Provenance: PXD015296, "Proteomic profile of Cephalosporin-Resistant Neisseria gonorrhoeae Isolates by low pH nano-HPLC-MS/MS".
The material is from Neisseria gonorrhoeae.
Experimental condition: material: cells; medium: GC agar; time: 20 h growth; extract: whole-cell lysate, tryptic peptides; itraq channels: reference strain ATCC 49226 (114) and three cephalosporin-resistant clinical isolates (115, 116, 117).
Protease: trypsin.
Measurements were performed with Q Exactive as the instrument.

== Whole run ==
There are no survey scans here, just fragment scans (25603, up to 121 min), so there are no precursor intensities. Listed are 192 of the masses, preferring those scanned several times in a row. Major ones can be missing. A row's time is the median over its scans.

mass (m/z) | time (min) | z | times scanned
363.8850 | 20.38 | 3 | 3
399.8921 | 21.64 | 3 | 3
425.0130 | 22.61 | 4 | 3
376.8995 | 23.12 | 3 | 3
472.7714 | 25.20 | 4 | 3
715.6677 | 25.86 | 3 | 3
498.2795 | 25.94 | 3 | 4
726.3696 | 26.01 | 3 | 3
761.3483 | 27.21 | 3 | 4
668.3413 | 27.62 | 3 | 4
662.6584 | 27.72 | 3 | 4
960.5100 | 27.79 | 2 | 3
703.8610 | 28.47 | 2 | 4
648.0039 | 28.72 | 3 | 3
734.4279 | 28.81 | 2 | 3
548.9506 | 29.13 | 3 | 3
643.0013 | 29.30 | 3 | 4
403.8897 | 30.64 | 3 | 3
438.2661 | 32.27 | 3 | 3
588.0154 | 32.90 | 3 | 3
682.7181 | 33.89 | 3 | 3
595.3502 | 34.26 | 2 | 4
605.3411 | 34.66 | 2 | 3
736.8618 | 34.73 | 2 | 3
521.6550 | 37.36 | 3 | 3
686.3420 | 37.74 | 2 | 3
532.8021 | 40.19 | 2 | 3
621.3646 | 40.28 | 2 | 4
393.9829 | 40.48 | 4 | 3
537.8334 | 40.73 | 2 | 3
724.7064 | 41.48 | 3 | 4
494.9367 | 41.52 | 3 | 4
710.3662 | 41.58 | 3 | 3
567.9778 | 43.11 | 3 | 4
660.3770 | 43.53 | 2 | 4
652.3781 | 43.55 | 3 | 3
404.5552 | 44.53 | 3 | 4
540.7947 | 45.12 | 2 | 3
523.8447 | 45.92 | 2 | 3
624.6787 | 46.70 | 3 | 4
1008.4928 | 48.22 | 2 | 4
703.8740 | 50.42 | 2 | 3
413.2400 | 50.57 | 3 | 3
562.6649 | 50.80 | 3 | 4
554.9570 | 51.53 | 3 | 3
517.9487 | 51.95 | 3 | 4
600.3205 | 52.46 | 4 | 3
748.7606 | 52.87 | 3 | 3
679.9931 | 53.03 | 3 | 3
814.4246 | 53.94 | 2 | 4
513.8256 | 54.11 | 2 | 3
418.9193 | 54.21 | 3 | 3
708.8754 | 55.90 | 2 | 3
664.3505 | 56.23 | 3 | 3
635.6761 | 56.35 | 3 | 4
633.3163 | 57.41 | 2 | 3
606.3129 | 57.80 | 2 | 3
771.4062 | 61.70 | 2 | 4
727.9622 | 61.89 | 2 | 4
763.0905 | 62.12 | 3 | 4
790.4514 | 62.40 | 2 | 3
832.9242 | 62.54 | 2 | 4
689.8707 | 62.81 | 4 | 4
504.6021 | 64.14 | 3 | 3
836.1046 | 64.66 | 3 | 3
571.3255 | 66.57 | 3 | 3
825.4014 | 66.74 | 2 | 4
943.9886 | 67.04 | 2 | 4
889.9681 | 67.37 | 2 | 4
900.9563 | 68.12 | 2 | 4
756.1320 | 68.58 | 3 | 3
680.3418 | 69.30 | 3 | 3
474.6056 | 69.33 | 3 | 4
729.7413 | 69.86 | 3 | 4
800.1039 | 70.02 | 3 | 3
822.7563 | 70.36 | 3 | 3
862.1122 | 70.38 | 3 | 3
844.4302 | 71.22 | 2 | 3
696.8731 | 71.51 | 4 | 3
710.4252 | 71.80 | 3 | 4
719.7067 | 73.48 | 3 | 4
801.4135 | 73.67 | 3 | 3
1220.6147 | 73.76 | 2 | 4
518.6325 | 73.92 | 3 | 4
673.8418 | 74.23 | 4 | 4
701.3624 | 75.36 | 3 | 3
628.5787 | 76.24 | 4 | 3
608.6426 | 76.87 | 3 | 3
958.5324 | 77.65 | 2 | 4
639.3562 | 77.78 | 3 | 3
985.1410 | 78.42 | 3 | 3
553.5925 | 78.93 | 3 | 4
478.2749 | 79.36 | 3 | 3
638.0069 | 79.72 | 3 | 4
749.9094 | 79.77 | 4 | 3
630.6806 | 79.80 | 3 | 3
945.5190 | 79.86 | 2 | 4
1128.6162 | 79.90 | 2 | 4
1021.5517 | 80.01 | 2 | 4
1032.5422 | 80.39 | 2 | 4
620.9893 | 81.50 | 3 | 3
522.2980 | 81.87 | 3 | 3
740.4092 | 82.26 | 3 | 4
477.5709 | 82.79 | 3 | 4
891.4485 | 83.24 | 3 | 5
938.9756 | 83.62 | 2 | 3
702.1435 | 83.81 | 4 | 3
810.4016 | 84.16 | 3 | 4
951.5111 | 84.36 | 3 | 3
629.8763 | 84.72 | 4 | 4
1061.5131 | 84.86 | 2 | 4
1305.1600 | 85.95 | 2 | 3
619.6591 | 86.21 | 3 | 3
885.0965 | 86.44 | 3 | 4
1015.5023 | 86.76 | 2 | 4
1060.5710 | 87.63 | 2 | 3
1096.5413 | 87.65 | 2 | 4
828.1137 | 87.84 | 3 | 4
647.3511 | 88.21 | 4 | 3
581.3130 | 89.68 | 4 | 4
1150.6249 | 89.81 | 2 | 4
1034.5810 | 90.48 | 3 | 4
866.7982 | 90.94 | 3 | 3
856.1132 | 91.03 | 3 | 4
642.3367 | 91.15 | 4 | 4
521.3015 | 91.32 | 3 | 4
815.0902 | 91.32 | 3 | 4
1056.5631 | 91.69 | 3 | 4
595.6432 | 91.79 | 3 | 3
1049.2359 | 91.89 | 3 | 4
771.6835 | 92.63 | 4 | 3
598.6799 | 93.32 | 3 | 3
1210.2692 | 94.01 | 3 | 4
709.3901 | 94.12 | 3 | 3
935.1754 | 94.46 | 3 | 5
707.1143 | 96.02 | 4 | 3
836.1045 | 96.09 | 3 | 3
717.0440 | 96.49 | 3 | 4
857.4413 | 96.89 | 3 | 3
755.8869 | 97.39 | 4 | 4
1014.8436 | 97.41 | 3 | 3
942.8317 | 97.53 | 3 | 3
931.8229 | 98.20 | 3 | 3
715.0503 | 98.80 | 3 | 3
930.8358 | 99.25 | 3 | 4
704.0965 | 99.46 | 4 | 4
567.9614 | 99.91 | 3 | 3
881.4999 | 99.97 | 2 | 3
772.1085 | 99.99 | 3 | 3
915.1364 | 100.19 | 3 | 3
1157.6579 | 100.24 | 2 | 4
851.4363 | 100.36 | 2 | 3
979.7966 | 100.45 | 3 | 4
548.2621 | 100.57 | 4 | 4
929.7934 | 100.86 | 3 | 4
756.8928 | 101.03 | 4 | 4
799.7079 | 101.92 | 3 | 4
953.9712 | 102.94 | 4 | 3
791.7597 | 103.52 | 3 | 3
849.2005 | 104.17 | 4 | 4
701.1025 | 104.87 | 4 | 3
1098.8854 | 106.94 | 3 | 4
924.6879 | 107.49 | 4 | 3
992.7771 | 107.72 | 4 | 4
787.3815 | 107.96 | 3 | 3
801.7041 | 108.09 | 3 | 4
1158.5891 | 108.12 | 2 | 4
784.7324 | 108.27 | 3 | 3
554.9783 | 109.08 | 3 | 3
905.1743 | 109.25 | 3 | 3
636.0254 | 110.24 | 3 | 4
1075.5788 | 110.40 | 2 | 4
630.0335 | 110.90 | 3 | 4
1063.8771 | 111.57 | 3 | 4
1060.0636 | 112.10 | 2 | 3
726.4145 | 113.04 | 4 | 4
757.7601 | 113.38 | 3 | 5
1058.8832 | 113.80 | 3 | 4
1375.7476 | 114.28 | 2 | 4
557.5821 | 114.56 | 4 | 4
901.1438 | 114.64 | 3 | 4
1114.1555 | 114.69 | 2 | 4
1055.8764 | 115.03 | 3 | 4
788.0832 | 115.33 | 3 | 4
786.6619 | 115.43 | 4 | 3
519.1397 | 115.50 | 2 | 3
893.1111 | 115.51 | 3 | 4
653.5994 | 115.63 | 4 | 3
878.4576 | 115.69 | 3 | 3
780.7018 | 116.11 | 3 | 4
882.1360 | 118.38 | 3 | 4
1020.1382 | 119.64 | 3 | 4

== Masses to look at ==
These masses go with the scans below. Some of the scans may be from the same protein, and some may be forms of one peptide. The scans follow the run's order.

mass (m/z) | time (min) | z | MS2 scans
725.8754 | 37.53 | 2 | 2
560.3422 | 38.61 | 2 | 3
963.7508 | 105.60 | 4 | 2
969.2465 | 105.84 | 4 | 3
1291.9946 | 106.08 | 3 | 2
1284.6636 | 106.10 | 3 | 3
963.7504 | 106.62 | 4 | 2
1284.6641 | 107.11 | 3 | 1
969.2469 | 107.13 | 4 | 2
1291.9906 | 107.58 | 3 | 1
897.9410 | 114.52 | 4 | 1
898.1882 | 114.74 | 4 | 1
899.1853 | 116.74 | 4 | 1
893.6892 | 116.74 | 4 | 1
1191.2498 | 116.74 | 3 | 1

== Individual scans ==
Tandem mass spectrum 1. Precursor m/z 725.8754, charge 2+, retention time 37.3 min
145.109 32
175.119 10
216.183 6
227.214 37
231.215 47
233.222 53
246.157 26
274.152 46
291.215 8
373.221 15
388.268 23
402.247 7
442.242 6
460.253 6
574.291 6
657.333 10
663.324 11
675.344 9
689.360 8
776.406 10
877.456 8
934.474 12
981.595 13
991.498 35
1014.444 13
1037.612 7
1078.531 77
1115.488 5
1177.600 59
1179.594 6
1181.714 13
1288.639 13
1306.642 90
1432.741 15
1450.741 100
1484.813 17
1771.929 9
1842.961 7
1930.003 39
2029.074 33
Best match: [+144.1021]-EVSGGTITQQMR
Probability correct: 99%
Annotated peaks: 145.109 -> intact tag, 175.119 -> y1, 246.157 -> a1, 274.152 -> b1, 373.221 -> b2, 442.242 -> b3-H2O, 460.253 -> b3, 574.291 -> b5, 657.333 -> b6-H2O, 663.324 -> y5, 675.344 -> b6, 776.406 -> y6, 877.456 -> y7, 934.474 -> y8, 991.498 -> y9, 1078.531 -> y10, 1177.600 -> y11, 1450.741 -> p

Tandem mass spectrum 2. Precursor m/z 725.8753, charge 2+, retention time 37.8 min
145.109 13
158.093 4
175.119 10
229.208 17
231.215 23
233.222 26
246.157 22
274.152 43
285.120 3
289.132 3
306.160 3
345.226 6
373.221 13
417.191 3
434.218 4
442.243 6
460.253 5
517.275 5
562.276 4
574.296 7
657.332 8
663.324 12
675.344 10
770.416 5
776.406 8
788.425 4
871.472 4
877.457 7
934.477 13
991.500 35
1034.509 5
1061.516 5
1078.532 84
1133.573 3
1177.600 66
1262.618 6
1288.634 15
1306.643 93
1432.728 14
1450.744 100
The same precursor as scan 1. The peaks in common include that scan's y1, y5, y6, y7, y8, y9, y10 and y11.
Best match: [+144.1021]-EVSGGTITQQMR
Probability correct: 99%
Annotated peaks: 145.109 -> intact tag, 158.093 -> y1-NH3, 175.119 -> y1, 246.157 -> a1, 274.152 -> b1, 289.132 -> y2-NH3, 306.160 -> y2, 345.226 -> a2, 373.221 -> b2, 417.191 -> y3-NH3, 434.218 -> y3, 442.243 -> b3-H2O, 460.253 -> b3, 517.275 -> b4, 562.276 -> y4, 574.296 -> b5, 657.332 -> b6-H2O, 663.324 -> y5, 675.344 -> b6, 770.416 -> b7-H2O, 776.406 -> y6, 788.425 -> b7, 871.472 -> b8-H2O, 877.457 -> y7, 934.477 -> y8, 991.500 -> y9, 1078.532 -> y10, 1177.600 -> y11, 1450.744 -> p

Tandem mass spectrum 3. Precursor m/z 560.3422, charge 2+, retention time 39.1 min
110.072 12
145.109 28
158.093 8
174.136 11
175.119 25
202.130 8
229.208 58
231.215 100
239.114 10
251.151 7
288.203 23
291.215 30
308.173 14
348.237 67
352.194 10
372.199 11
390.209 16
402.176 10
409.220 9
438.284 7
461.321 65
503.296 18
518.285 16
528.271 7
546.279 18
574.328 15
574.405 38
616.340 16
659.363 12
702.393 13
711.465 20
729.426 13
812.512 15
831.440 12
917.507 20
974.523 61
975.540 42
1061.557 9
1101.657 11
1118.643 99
Best match: [+144.1021]-YTHLIGK[+144.1021]
Probability correct: 99%
Annotated peaks: 110.072 -> imm H, 145.109 -> intact tag, 291.215 -> y1, 308.173 -> b1, 348.237 -> y2, 409.220 -> b2, 461.321 -> y3, 518.285 -> a3, 528.271 -> b3-H2O, 546.279 -> b3, 574.405 -> y4, 659.363 -> b4, 711.465 -> y5, 812.512 -> y6

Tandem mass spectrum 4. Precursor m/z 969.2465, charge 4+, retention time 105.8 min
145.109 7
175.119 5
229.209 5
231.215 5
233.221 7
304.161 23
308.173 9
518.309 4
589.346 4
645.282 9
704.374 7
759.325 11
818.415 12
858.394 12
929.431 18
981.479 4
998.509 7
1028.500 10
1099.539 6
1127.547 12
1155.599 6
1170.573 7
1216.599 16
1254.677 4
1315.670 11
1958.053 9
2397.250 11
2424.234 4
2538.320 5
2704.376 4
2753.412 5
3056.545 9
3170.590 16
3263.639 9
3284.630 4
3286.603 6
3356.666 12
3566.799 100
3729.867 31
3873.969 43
Best match: [+144.1021]-YPLADNPTEAVIVATTRPETLLGDAAVAVNPEDER and a sodium ion in place of a proton (+21.982 Da), position not fixed by the fragments
Probability correct: 90%
Annotated peaks: 145.109 -> intact tag, 175.119 -> y1, 304.161 -> y2, 308.173 -> b1, 518.309 -> b3, 589.346 -> b4, 645.282 -> y5, 704.374 -> b5, 759.325 -> y6, 818.415 -> b6, 858.394 -> y7, 929.431 -> y8, 998.509 -> b8-H2O, 1028.500 -> y9, 1099.539 -> y10, 1127.547 -> b9-H2O, 1170.573 -> y11, 1216.599 -> b10, 1315.670 -> b11, 2704.376 -> b24, 3056.545 -> y29, 3170.590 -> y30, 3356.666 -> y32, 3566.799 -> y34, 3873.969 -> p

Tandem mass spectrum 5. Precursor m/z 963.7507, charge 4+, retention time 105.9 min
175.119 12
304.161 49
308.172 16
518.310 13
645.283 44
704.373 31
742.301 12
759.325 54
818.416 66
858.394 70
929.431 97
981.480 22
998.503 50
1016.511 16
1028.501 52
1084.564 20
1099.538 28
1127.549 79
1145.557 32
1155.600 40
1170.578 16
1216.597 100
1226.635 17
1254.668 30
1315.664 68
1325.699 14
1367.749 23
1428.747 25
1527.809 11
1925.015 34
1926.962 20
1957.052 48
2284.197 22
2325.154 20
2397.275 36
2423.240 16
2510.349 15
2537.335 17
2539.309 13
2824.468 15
Relative to scan 4, the neutral mass is about 21.98 Da lighter. Recurring here: scan 4's y2, y5, y6, y7, y8, y9, y10 and y11.
Best match: [+144.1021]-YPLADNPTEAVIVATTRPETLLGDAAVAVNPEDER
Probability correct: 99%
Annotated peaks: 175.119 -> y1, 304.161 -> y2, 308.172 -> b1, 518.310 -> b3, 645.283 -> y5, 704.373 -> b5, 742.301 -> y6-NH3, 759.325 -> y6, 818.416 -> b6, 858.394 -> y7, 929.431 -> y8, 998.503 -> b8-H2O, 1016.511 -> b8, 1028.501 -> y9, 1099.538 -> y10, 1145.557 -> b9, 1170.578 -> y11, 1216.597 -> b10, 1315.664 -> b11, 1428.747 -> b12, 1527.809 -> b13, 1957.052 -> b17, 2284.197 -> b20, 2325.154 -> y22, 2397.275 -> b21, 2510.349 -> b22, 2537.335 -> y24, 2824.468 -> b26

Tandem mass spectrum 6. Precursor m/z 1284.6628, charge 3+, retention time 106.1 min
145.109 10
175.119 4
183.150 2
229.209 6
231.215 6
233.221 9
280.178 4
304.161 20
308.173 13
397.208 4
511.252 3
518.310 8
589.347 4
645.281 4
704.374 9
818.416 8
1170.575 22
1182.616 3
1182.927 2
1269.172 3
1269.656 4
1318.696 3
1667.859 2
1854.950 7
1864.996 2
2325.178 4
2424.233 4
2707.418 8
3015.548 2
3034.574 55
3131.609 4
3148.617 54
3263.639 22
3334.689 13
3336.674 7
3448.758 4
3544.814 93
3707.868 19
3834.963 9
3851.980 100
The same neutral mass as scan 5, in a different charge state and at about the same time. The peaks in common include that scan's b3, b5, b6, y1, y2, y5, y11 and y22.
Best match: [+144.1021]-YPLADNPTEAVIVATTRPETLLGDAAVAVNPEDER
Probability correct: 90%
Annotated peaks: 145.109 -> intact tag, 175.119 -> y1, 280.178 -> a1, 304.161 -> y2, 308.173 -> b1, 397.208 -> internal-PLAD, 511.252 -> internal-PLADN, 518.310 -> b3, 589.347 -> b4, 645.281 -> y5, 704.374 -> b5, 818.416 -> b6, 1170.575 -> y11, 1269.172 -> y24++, 1318.696 -> y25++, 2325.178 -> y22, 2424.233 -> y23, 2707.418 -> y26, 3034.574 -> y29, 3131.609 -> y30-NH3, 3148.617 -> y30, 3263.639 -> y31, 3334.689 -> y32, 3544.814 -> y34, 3851.980 -> p

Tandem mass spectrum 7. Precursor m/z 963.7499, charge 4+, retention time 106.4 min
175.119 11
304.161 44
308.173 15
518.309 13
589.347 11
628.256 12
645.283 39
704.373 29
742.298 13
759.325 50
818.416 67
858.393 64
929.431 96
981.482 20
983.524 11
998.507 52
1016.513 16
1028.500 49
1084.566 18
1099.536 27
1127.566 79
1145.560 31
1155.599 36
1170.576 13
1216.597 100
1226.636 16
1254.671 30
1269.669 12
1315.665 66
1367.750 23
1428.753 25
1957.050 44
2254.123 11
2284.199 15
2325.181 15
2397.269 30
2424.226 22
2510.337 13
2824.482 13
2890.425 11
Same precursor as scan 5. Recurring here: that scan's y5, y6, y7, y8, y9, y10, y11 and y22.
Best match: [+144.1021]-YPLADNPTEAVIVATTRPETLLGDAAVAVNPEDER
Probability correct: 99%
Annotated peaks: 175.119 -> y1, 304.161 -> y2, 308.173 -> b1, 518.309 -> b3, 589.347 -> b4, 628.256 -> y5-NH3, 645.283 -> y5, 704.373 -> b5, 742.298 -> y6-NH3, 759.325 -> y6, 818.416 -> b6, 858.393 -> y7, 929.431 -> y8, 998.507 -> b8-H2O, 1016.513 -> b8, 1028.500 -> y9, 1099.536 -> y10, 1127.566 -> y21++, 1145.560 -> b9, 1170.576 -> y11, 1216.597 -> b10, 1315.665 -> b11, 1428.753 -> b12, 1957.050 -> b17, 2254.123 -> y21, 2284.199 -> b20, 2325.181 -> y22, 2397.269 -> b21, 2424.226 -> y23, 2824.482 -> b26

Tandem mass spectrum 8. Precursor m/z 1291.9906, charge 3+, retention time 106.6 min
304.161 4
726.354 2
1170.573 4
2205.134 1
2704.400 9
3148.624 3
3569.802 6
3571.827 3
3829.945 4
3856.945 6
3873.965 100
Best match: [+144.1021]-YPLADNPTEAVIVATTRPETLLGDAAVAVNPEDER with a sodium ion in place of a proton (+21.982 Da); the site is not settled
Probability correct: 40%
Annotated peaks: 304.161 -> y2, 726.354 -> b5, 1170.573 -> y11, 2205.134 -> b19, 2704.400 -> b24, 3148.624 -> y30, 3873.965 -> p

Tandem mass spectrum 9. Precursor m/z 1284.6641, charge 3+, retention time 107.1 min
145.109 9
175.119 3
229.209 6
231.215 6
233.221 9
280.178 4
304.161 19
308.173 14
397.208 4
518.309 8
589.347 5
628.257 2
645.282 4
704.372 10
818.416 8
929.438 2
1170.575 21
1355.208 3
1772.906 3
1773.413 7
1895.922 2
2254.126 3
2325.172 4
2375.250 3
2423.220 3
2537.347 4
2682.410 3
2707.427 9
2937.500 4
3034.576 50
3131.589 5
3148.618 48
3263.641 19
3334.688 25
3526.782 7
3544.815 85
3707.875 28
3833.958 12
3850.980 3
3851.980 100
Same neutral mass as scan 7, at another charge. Shared peaks include scan 7's b6, y1, y2, y5, y8, y11, y21 and y22.
Best match: [+144.1021]-YPLADNPTEAVIVATTRPETLLGDAAVAVNPEDER
Probability correct: 90%
Annotated peaks: 145.109 -> intact tag, 175.119 -> y1, 280.178 -> a1, 304.161 -> y2, 308.173 -> b1, 397.208 -> internal-PLAD, 518.309 -> b3, 589.347 -> b4, 628.257 -> y5-NH3, 645.282 -> y5, 704.372 -> b5, 818.416 -> b6, 929.438 -> y8, 1170.575 -> y11, 1772.906 -> y34++, 1773.413 -> y34++ 13C, 1895.922 -> y18, 2254.126 -> y21, 2325.172 -> y22, 2537.347 -> y24, 2682.410 -> b24, 2707.427 -> y26, 2937.500 -> y28, 3034.576 -> y29, 3131.589 -> y30-NH3, 3148.618 -> y30, 3263.641 -> y31, 3334.688 -> y32, 3526.782 -> y34-H2O, 3544.815 -> y34, 3851.980 -> p

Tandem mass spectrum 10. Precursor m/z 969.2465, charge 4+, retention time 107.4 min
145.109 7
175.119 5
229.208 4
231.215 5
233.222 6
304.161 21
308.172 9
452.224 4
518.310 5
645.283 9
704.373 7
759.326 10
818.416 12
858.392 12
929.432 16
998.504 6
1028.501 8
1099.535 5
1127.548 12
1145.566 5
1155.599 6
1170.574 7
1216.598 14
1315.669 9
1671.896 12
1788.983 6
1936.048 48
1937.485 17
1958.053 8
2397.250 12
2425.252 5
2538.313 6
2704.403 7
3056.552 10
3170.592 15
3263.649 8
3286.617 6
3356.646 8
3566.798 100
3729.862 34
The same precursor as scan 4, but 2 min later. The peaks in common include that scan's y8, y9, y10, y11, y29, y30, y32 and y34.
Best match: [+144.1021]-YPLADNPTEAVIVATTRPETLLGDAAVAVNPEDER plus a sodium ion in place of a proton (+21.982 Da), site not determined
Probability correct: 90%
Annotated peaks: 145.109 -> intact tag, 175.119 -> y1, 304.161 -> y2, 308.172 -> b1, 518.310 -> b3, 645.283 -> y5, 704.373 -> b5, 759.326 -> y6, 818.416 -> b6, 858.392 -> y7, 929.432 -> y8, 998.504 -> b8-H2O, 1028.501 -> y9, 1099.535 -> y10, 1127.548 -> b9-H2O, 1145.566 -> b9, 1170.574 -> y11, 1216.598 -> b10, 1315.669 -> b11, 1937.485 -> p++, 2704.403 -> b24, 3056.552 -> y29, 3170.592 -> y30, 3356.646 -> y32, 3566.798 -> y34

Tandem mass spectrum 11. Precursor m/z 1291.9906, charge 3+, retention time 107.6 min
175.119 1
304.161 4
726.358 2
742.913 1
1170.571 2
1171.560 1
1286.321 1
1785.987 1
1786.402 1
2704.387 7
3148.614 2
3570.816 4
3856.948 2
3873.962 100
Best match: [+144.1021]-YPLADNPTEAVIVATTRPETLLGDAAVAVNPEDER with a sodium ion in place of a proton (+21.982 Da) (unlocalised)
Probability correct: 40%
Annotated peaks: 175.119 -> y1, 304.161 -> y2, 726.358 -> b5, 1170.571 -> y11, 1286.321 -> p-NH3+++, 2704.387 -> b24, 3148.614 -> y30, 3570.816 -> b33, 3873.962 -> p

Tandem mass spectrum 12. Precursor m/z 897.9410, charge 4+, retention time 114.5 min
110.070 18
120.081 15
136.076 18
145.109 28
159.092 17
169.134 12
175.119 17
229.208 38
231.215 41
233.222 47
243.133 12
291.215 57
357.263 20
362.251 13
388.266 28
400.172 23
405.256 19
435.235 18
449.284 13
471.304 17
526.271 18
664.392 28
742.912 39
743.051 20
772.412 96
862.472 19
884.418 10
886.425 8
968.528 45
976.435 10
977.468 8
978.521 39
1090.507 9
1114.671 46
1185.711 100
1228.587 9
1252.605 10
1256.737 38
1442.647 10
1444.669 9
Best match: [+144.1021]-LVNWDPVLGTAVSDLEVESM[+15.9949]EEQGSMWHIR isolated at M+1
Probability correct: 35%
Also possible: [+144.1021]-LVNWDPVLGTAVSDLEVESMEEQGSM[+15.9949]WHIR isolated at M+1 [20%]
Annotated peaks, taking the likeliest candidate: 110.070 -> imm H, 145.109 -> intact tag, 159.092 -> imm W, 175.119 -> y1, 357.263 -> b2, 471.304 -> b3, 772.412 -> b5, 886.425 -> y7, 968.528 -> b7, 1442.647 -> y12-CH4SO

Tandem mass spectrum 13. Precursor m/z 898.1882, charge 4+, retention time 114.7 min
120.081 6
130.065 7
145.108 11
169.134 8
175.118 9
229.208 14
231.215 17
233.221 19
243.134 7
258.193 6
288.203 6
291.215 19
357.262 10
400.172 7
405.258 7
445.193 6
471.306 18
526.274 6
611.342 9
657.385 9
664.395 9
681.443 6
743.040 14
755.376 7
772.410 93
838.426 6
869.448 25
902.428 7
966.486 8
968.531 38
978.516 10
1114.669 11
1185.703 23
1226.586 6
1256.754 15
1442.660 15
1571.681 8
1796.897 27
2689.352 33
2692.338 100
Best match: [+144.1021]-LVNWDPVLGTAVSDLEVESMEEQGSM[+15.9949]WHIR isolated at M+2
Probability correct: 85%
Annotated peaks: 145.108 -> intact tag, 175.118 -> y1, 258.193 -> b1, 288.203 -> y2, 357.262 -> b2, 445.193 -> internal-SDLE, 471.306 -> b3, 611.342 -> y4, 657.385 -> b4, 772.410 -> b5, 838.426 -> y7-CH4SO, 902.428 -> y7, 966.486 -> y8-CH4SO, 968.531 -> b7, 1571.681 -> y13-CH4SO

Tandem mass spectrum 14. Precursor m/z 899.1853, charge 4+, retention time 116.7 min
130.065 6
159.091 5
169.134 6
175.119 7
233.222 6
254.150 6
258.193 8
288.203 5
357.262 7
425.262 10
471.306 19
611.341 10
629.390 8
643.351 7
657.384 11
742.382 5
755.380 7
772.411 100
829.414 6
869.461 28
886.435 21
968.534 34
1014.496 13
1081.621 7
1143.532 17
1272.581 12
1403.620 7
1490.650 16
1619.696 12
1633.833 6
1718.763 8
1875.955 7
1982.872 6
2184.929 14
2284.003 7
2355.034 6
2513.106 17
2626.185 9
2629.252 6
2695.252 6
Best match: [+144.1021]-LVNWDPVLGTAVSDLEVESMEEQGSMWHIR plus a sodium ion in place of a proton (+21.982 Da), site not determined
Probability correct: 90%
Annotated peaks: 159.091 -> imm W, 175.119 -> y1, 258.193 -> b1, 288.203 -> y2, 357.262 -> b2, 425.262 -> y3, 471.306 -> b3, 611.341 -> y4, 629.390 -> a4, 657.384 -> b4, 742.382 -> y5, 755.380 -> b5-NH3, 772.411 -> b5, 829.414 -> y6, 869.461 -> b6, 886.435 -> y7, 968.534 -> b7, 1014.496 -> y8, 1081.621 -> b8, 1143.532 -> y9, 1272.581 -> y10, 1403.620 -> y11, 1490.650 -> y12, 1619.696 -> y13, 1633.833 -> b14, 1718.763 -> y14, 1875.955 -> b16, 2184.929 -> y18, 2284.003 -> y19, 2355.034 -> y20, 2513.106 -> y22, 2626.185 -> y23

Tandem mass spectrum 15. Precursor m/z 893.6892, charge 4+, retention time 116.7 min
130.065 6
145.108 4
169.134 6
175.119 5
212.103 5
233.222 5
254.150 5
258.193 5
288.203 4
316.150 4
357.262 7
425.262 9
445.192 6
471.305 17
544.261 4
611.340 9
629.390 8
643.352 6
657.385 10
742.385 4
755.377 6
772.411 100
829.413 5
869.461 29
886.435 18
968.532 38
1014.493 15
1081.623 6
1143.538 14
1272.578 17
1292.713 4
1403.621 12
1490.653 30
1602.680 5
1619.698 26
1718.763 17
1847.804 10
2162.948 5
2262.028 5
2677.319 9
Compared with scan 14, the neutral mass is about 21.98 Da lighter. Recurring here: scan 14's y7, y8, y9, y10, y11, y12, y13 and y14. Moved by the same mass: scan 14's y18 to 2162.948, y19 to 2262.028.
Best match: [+144.1021]-LVNWDPVLGTAVSDLEVESMEEQGSMWHIR
Probability correct: 99%
Annotated peaks: 145.108 -> intact tag, 175.119 -> y1, 258.193 -> b1, 288.203 -> y2, 316.150 -> internal-SDL, 357.262 -> b2, 425.262 -> y3, 445.192 -> internal-SDLE, 471.305 -> b3, 611.340 -> y4, 629.390 -> a4, 657.385 -> b4, 742.385 -> y5, 772.411 -> b5, 829.413 -> y6, 869.461 -> b6, 886.435 -> y7, 968.532 -> b7, 1014.493 -> y8, 1081.623 -> b8, 1143.538 -> y9, 1272.578 -> y10, 1292.713 -> b11-H2O, 1403.621 -> y11, 1490.653 -> y12, 1602.680 -> y13-NH3, 1619.698 -> y13, 1718.763 -> y14, 1847.804 -> y15, 2162.948 -> y18, 2262.028 -> y19

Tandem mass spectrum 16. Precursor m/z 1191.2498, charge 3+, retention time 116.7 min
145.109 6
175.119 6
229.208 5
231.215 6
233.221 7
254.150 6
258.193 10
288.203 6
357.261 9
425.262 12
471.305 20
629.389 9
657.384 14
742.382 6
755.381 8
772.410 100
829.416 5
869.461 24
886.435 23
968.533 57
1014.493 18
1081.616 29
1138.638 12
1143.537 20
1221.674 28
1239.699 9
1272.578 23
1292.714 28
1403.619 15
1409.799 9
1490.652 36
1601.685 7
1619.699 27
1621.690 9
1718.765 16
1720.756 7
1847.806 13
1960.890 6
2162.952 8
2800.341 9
The same neutral mass as scan 15, in a different charge state and at about the same time. The peaks in common include scan 15's y9, y10, y11, y12, y13, y14, y15 and y18.
Best match: [+144.1021]-LVNWDPVLGTAVSDLEVESMEEQGSMWHIR
Probability correct: 99%
Annotated peaks: 145.109 -> intact tag, 175.119 -> y1, 258.193 -> b1, 288.203 -> y2, 357.261 -> b2, 425.262 -> y3, 471.305 -> b3, 629.389 -> a4, 657.384 -> b4, 742.382 -> y5, 755.381 -> b5-NH3, 772.410 -> b5, 829.416 -> y6, 869.461 -> b6, 886.435 -> y7, 968.533 -> b7, 1014.493 -> y8, 1081.616 -> b8, 1138.638 -> b9, 1143.537 -> y9, 1221.674 -> b10-H2O, 1272.578 -> y10, 1292.714 -> b11-H2O, 1403.619 -> y11, 1409.799 -> b12, 1490.652 -> y12, 1601.685 -> y13-H2O, 1619.699 -> y13, 1718.765 -> y14, 1847.806 -> y15, 1960.890 -> y16, 2162.952 -> y18, 2800.341 -> y25

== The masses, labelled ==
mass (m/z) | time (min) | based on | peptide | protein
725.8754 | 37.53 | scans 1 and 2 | [+144.1021]-EVSGGTITQQMR | valS
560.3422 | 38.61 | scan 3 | [+144.1021]-YTHLIGK[+144.1021] | valS
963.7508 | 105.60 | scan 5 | [+144.1021]-YPLADNPTEAVIVATTRPETLLGDAAVAVNPEDER | valS
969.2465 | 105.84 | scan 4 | [+144.1021]-YPLADNPTEAVIVATTRPETLLGDAAVAVNPEDER, carrying a sodium ion in place of a proton (+21.982 Da) at an undetermined site | valS
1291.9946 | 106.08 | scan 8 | [+144.1021]-YPLADNPTEAVIVATTRPETLLGDAAVAVNPEDER plus a sodium ion in place of a proton (+21.982 Da), site not determined (only a guess) | valS, if the peptide is right
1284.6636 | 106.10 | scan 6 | [+144.1021]-YPLADNPTEAVIVATTRPETLLGDAAVAVNPEDER | valS
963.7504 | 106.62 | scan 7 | [+144.1021]-YPLADNPTEAVIVATTRPETLLGDAAVAVNPEDER | valS
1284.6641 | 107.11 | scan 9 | [+144.1021]-YPLADNPTEAVIVATTRPETLLGDAAVAVNPEDER | valS
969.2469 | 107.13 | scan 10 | [+144.1021]-YPLADNPTEAVIVATTRPETLLGDAAVAVNPEDER and a sodium ion in place of a proton (+21.982 Da), position not fixed by the fragments | valS
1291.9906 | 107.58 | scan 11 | [+144.1021]-YPLADNPTEAVIVATTRPETLLGDAAVAVNPEDER plus a sodium ion in place of a proton (+21.982 Da), site not determined (only a guess) | valS, if the peptide is right
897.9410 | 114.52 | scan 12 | [+144.1021]-LVNWDPVLGTAVSDLEVESM[+15.9949]EEQGSMWHIR isolated at M+1 (only a guess) | valS, if the peptide is right
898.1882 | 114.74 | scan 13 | [+144.1021]-LVNWDPVLGTAVSDLEVESMEEQGSM[+15.9949]WHIR isolated at M+2 | valS
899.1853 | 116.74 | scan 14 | [+144.1021]-LVNWDPVLGTAVSDLEVESMEEQGSMWHIR plus a sodium ion in place of a proton (+21.982 Da), site not determined | valS
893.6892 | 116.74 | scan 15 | [+144.1021]-LVNWDPVLGTAVSDLEVESMEEQGSMWHIR | valS
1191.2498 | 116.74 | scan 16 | [+144.1021]-LVNWDPVLGTAVSDLEVESMEEQGSMWHIR | valS

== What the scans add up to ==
- Scans 1, 2, 3, 4, 5, 6, 7, 9, 10, 13, 14, 15 and 16: 4 peptides of Valine--tRNA ligase (valS, Q5F5W0). These scans cover residues 118-129 and 171-242 of its 945 residues. Scans 8, 11 and 12 may belong here too.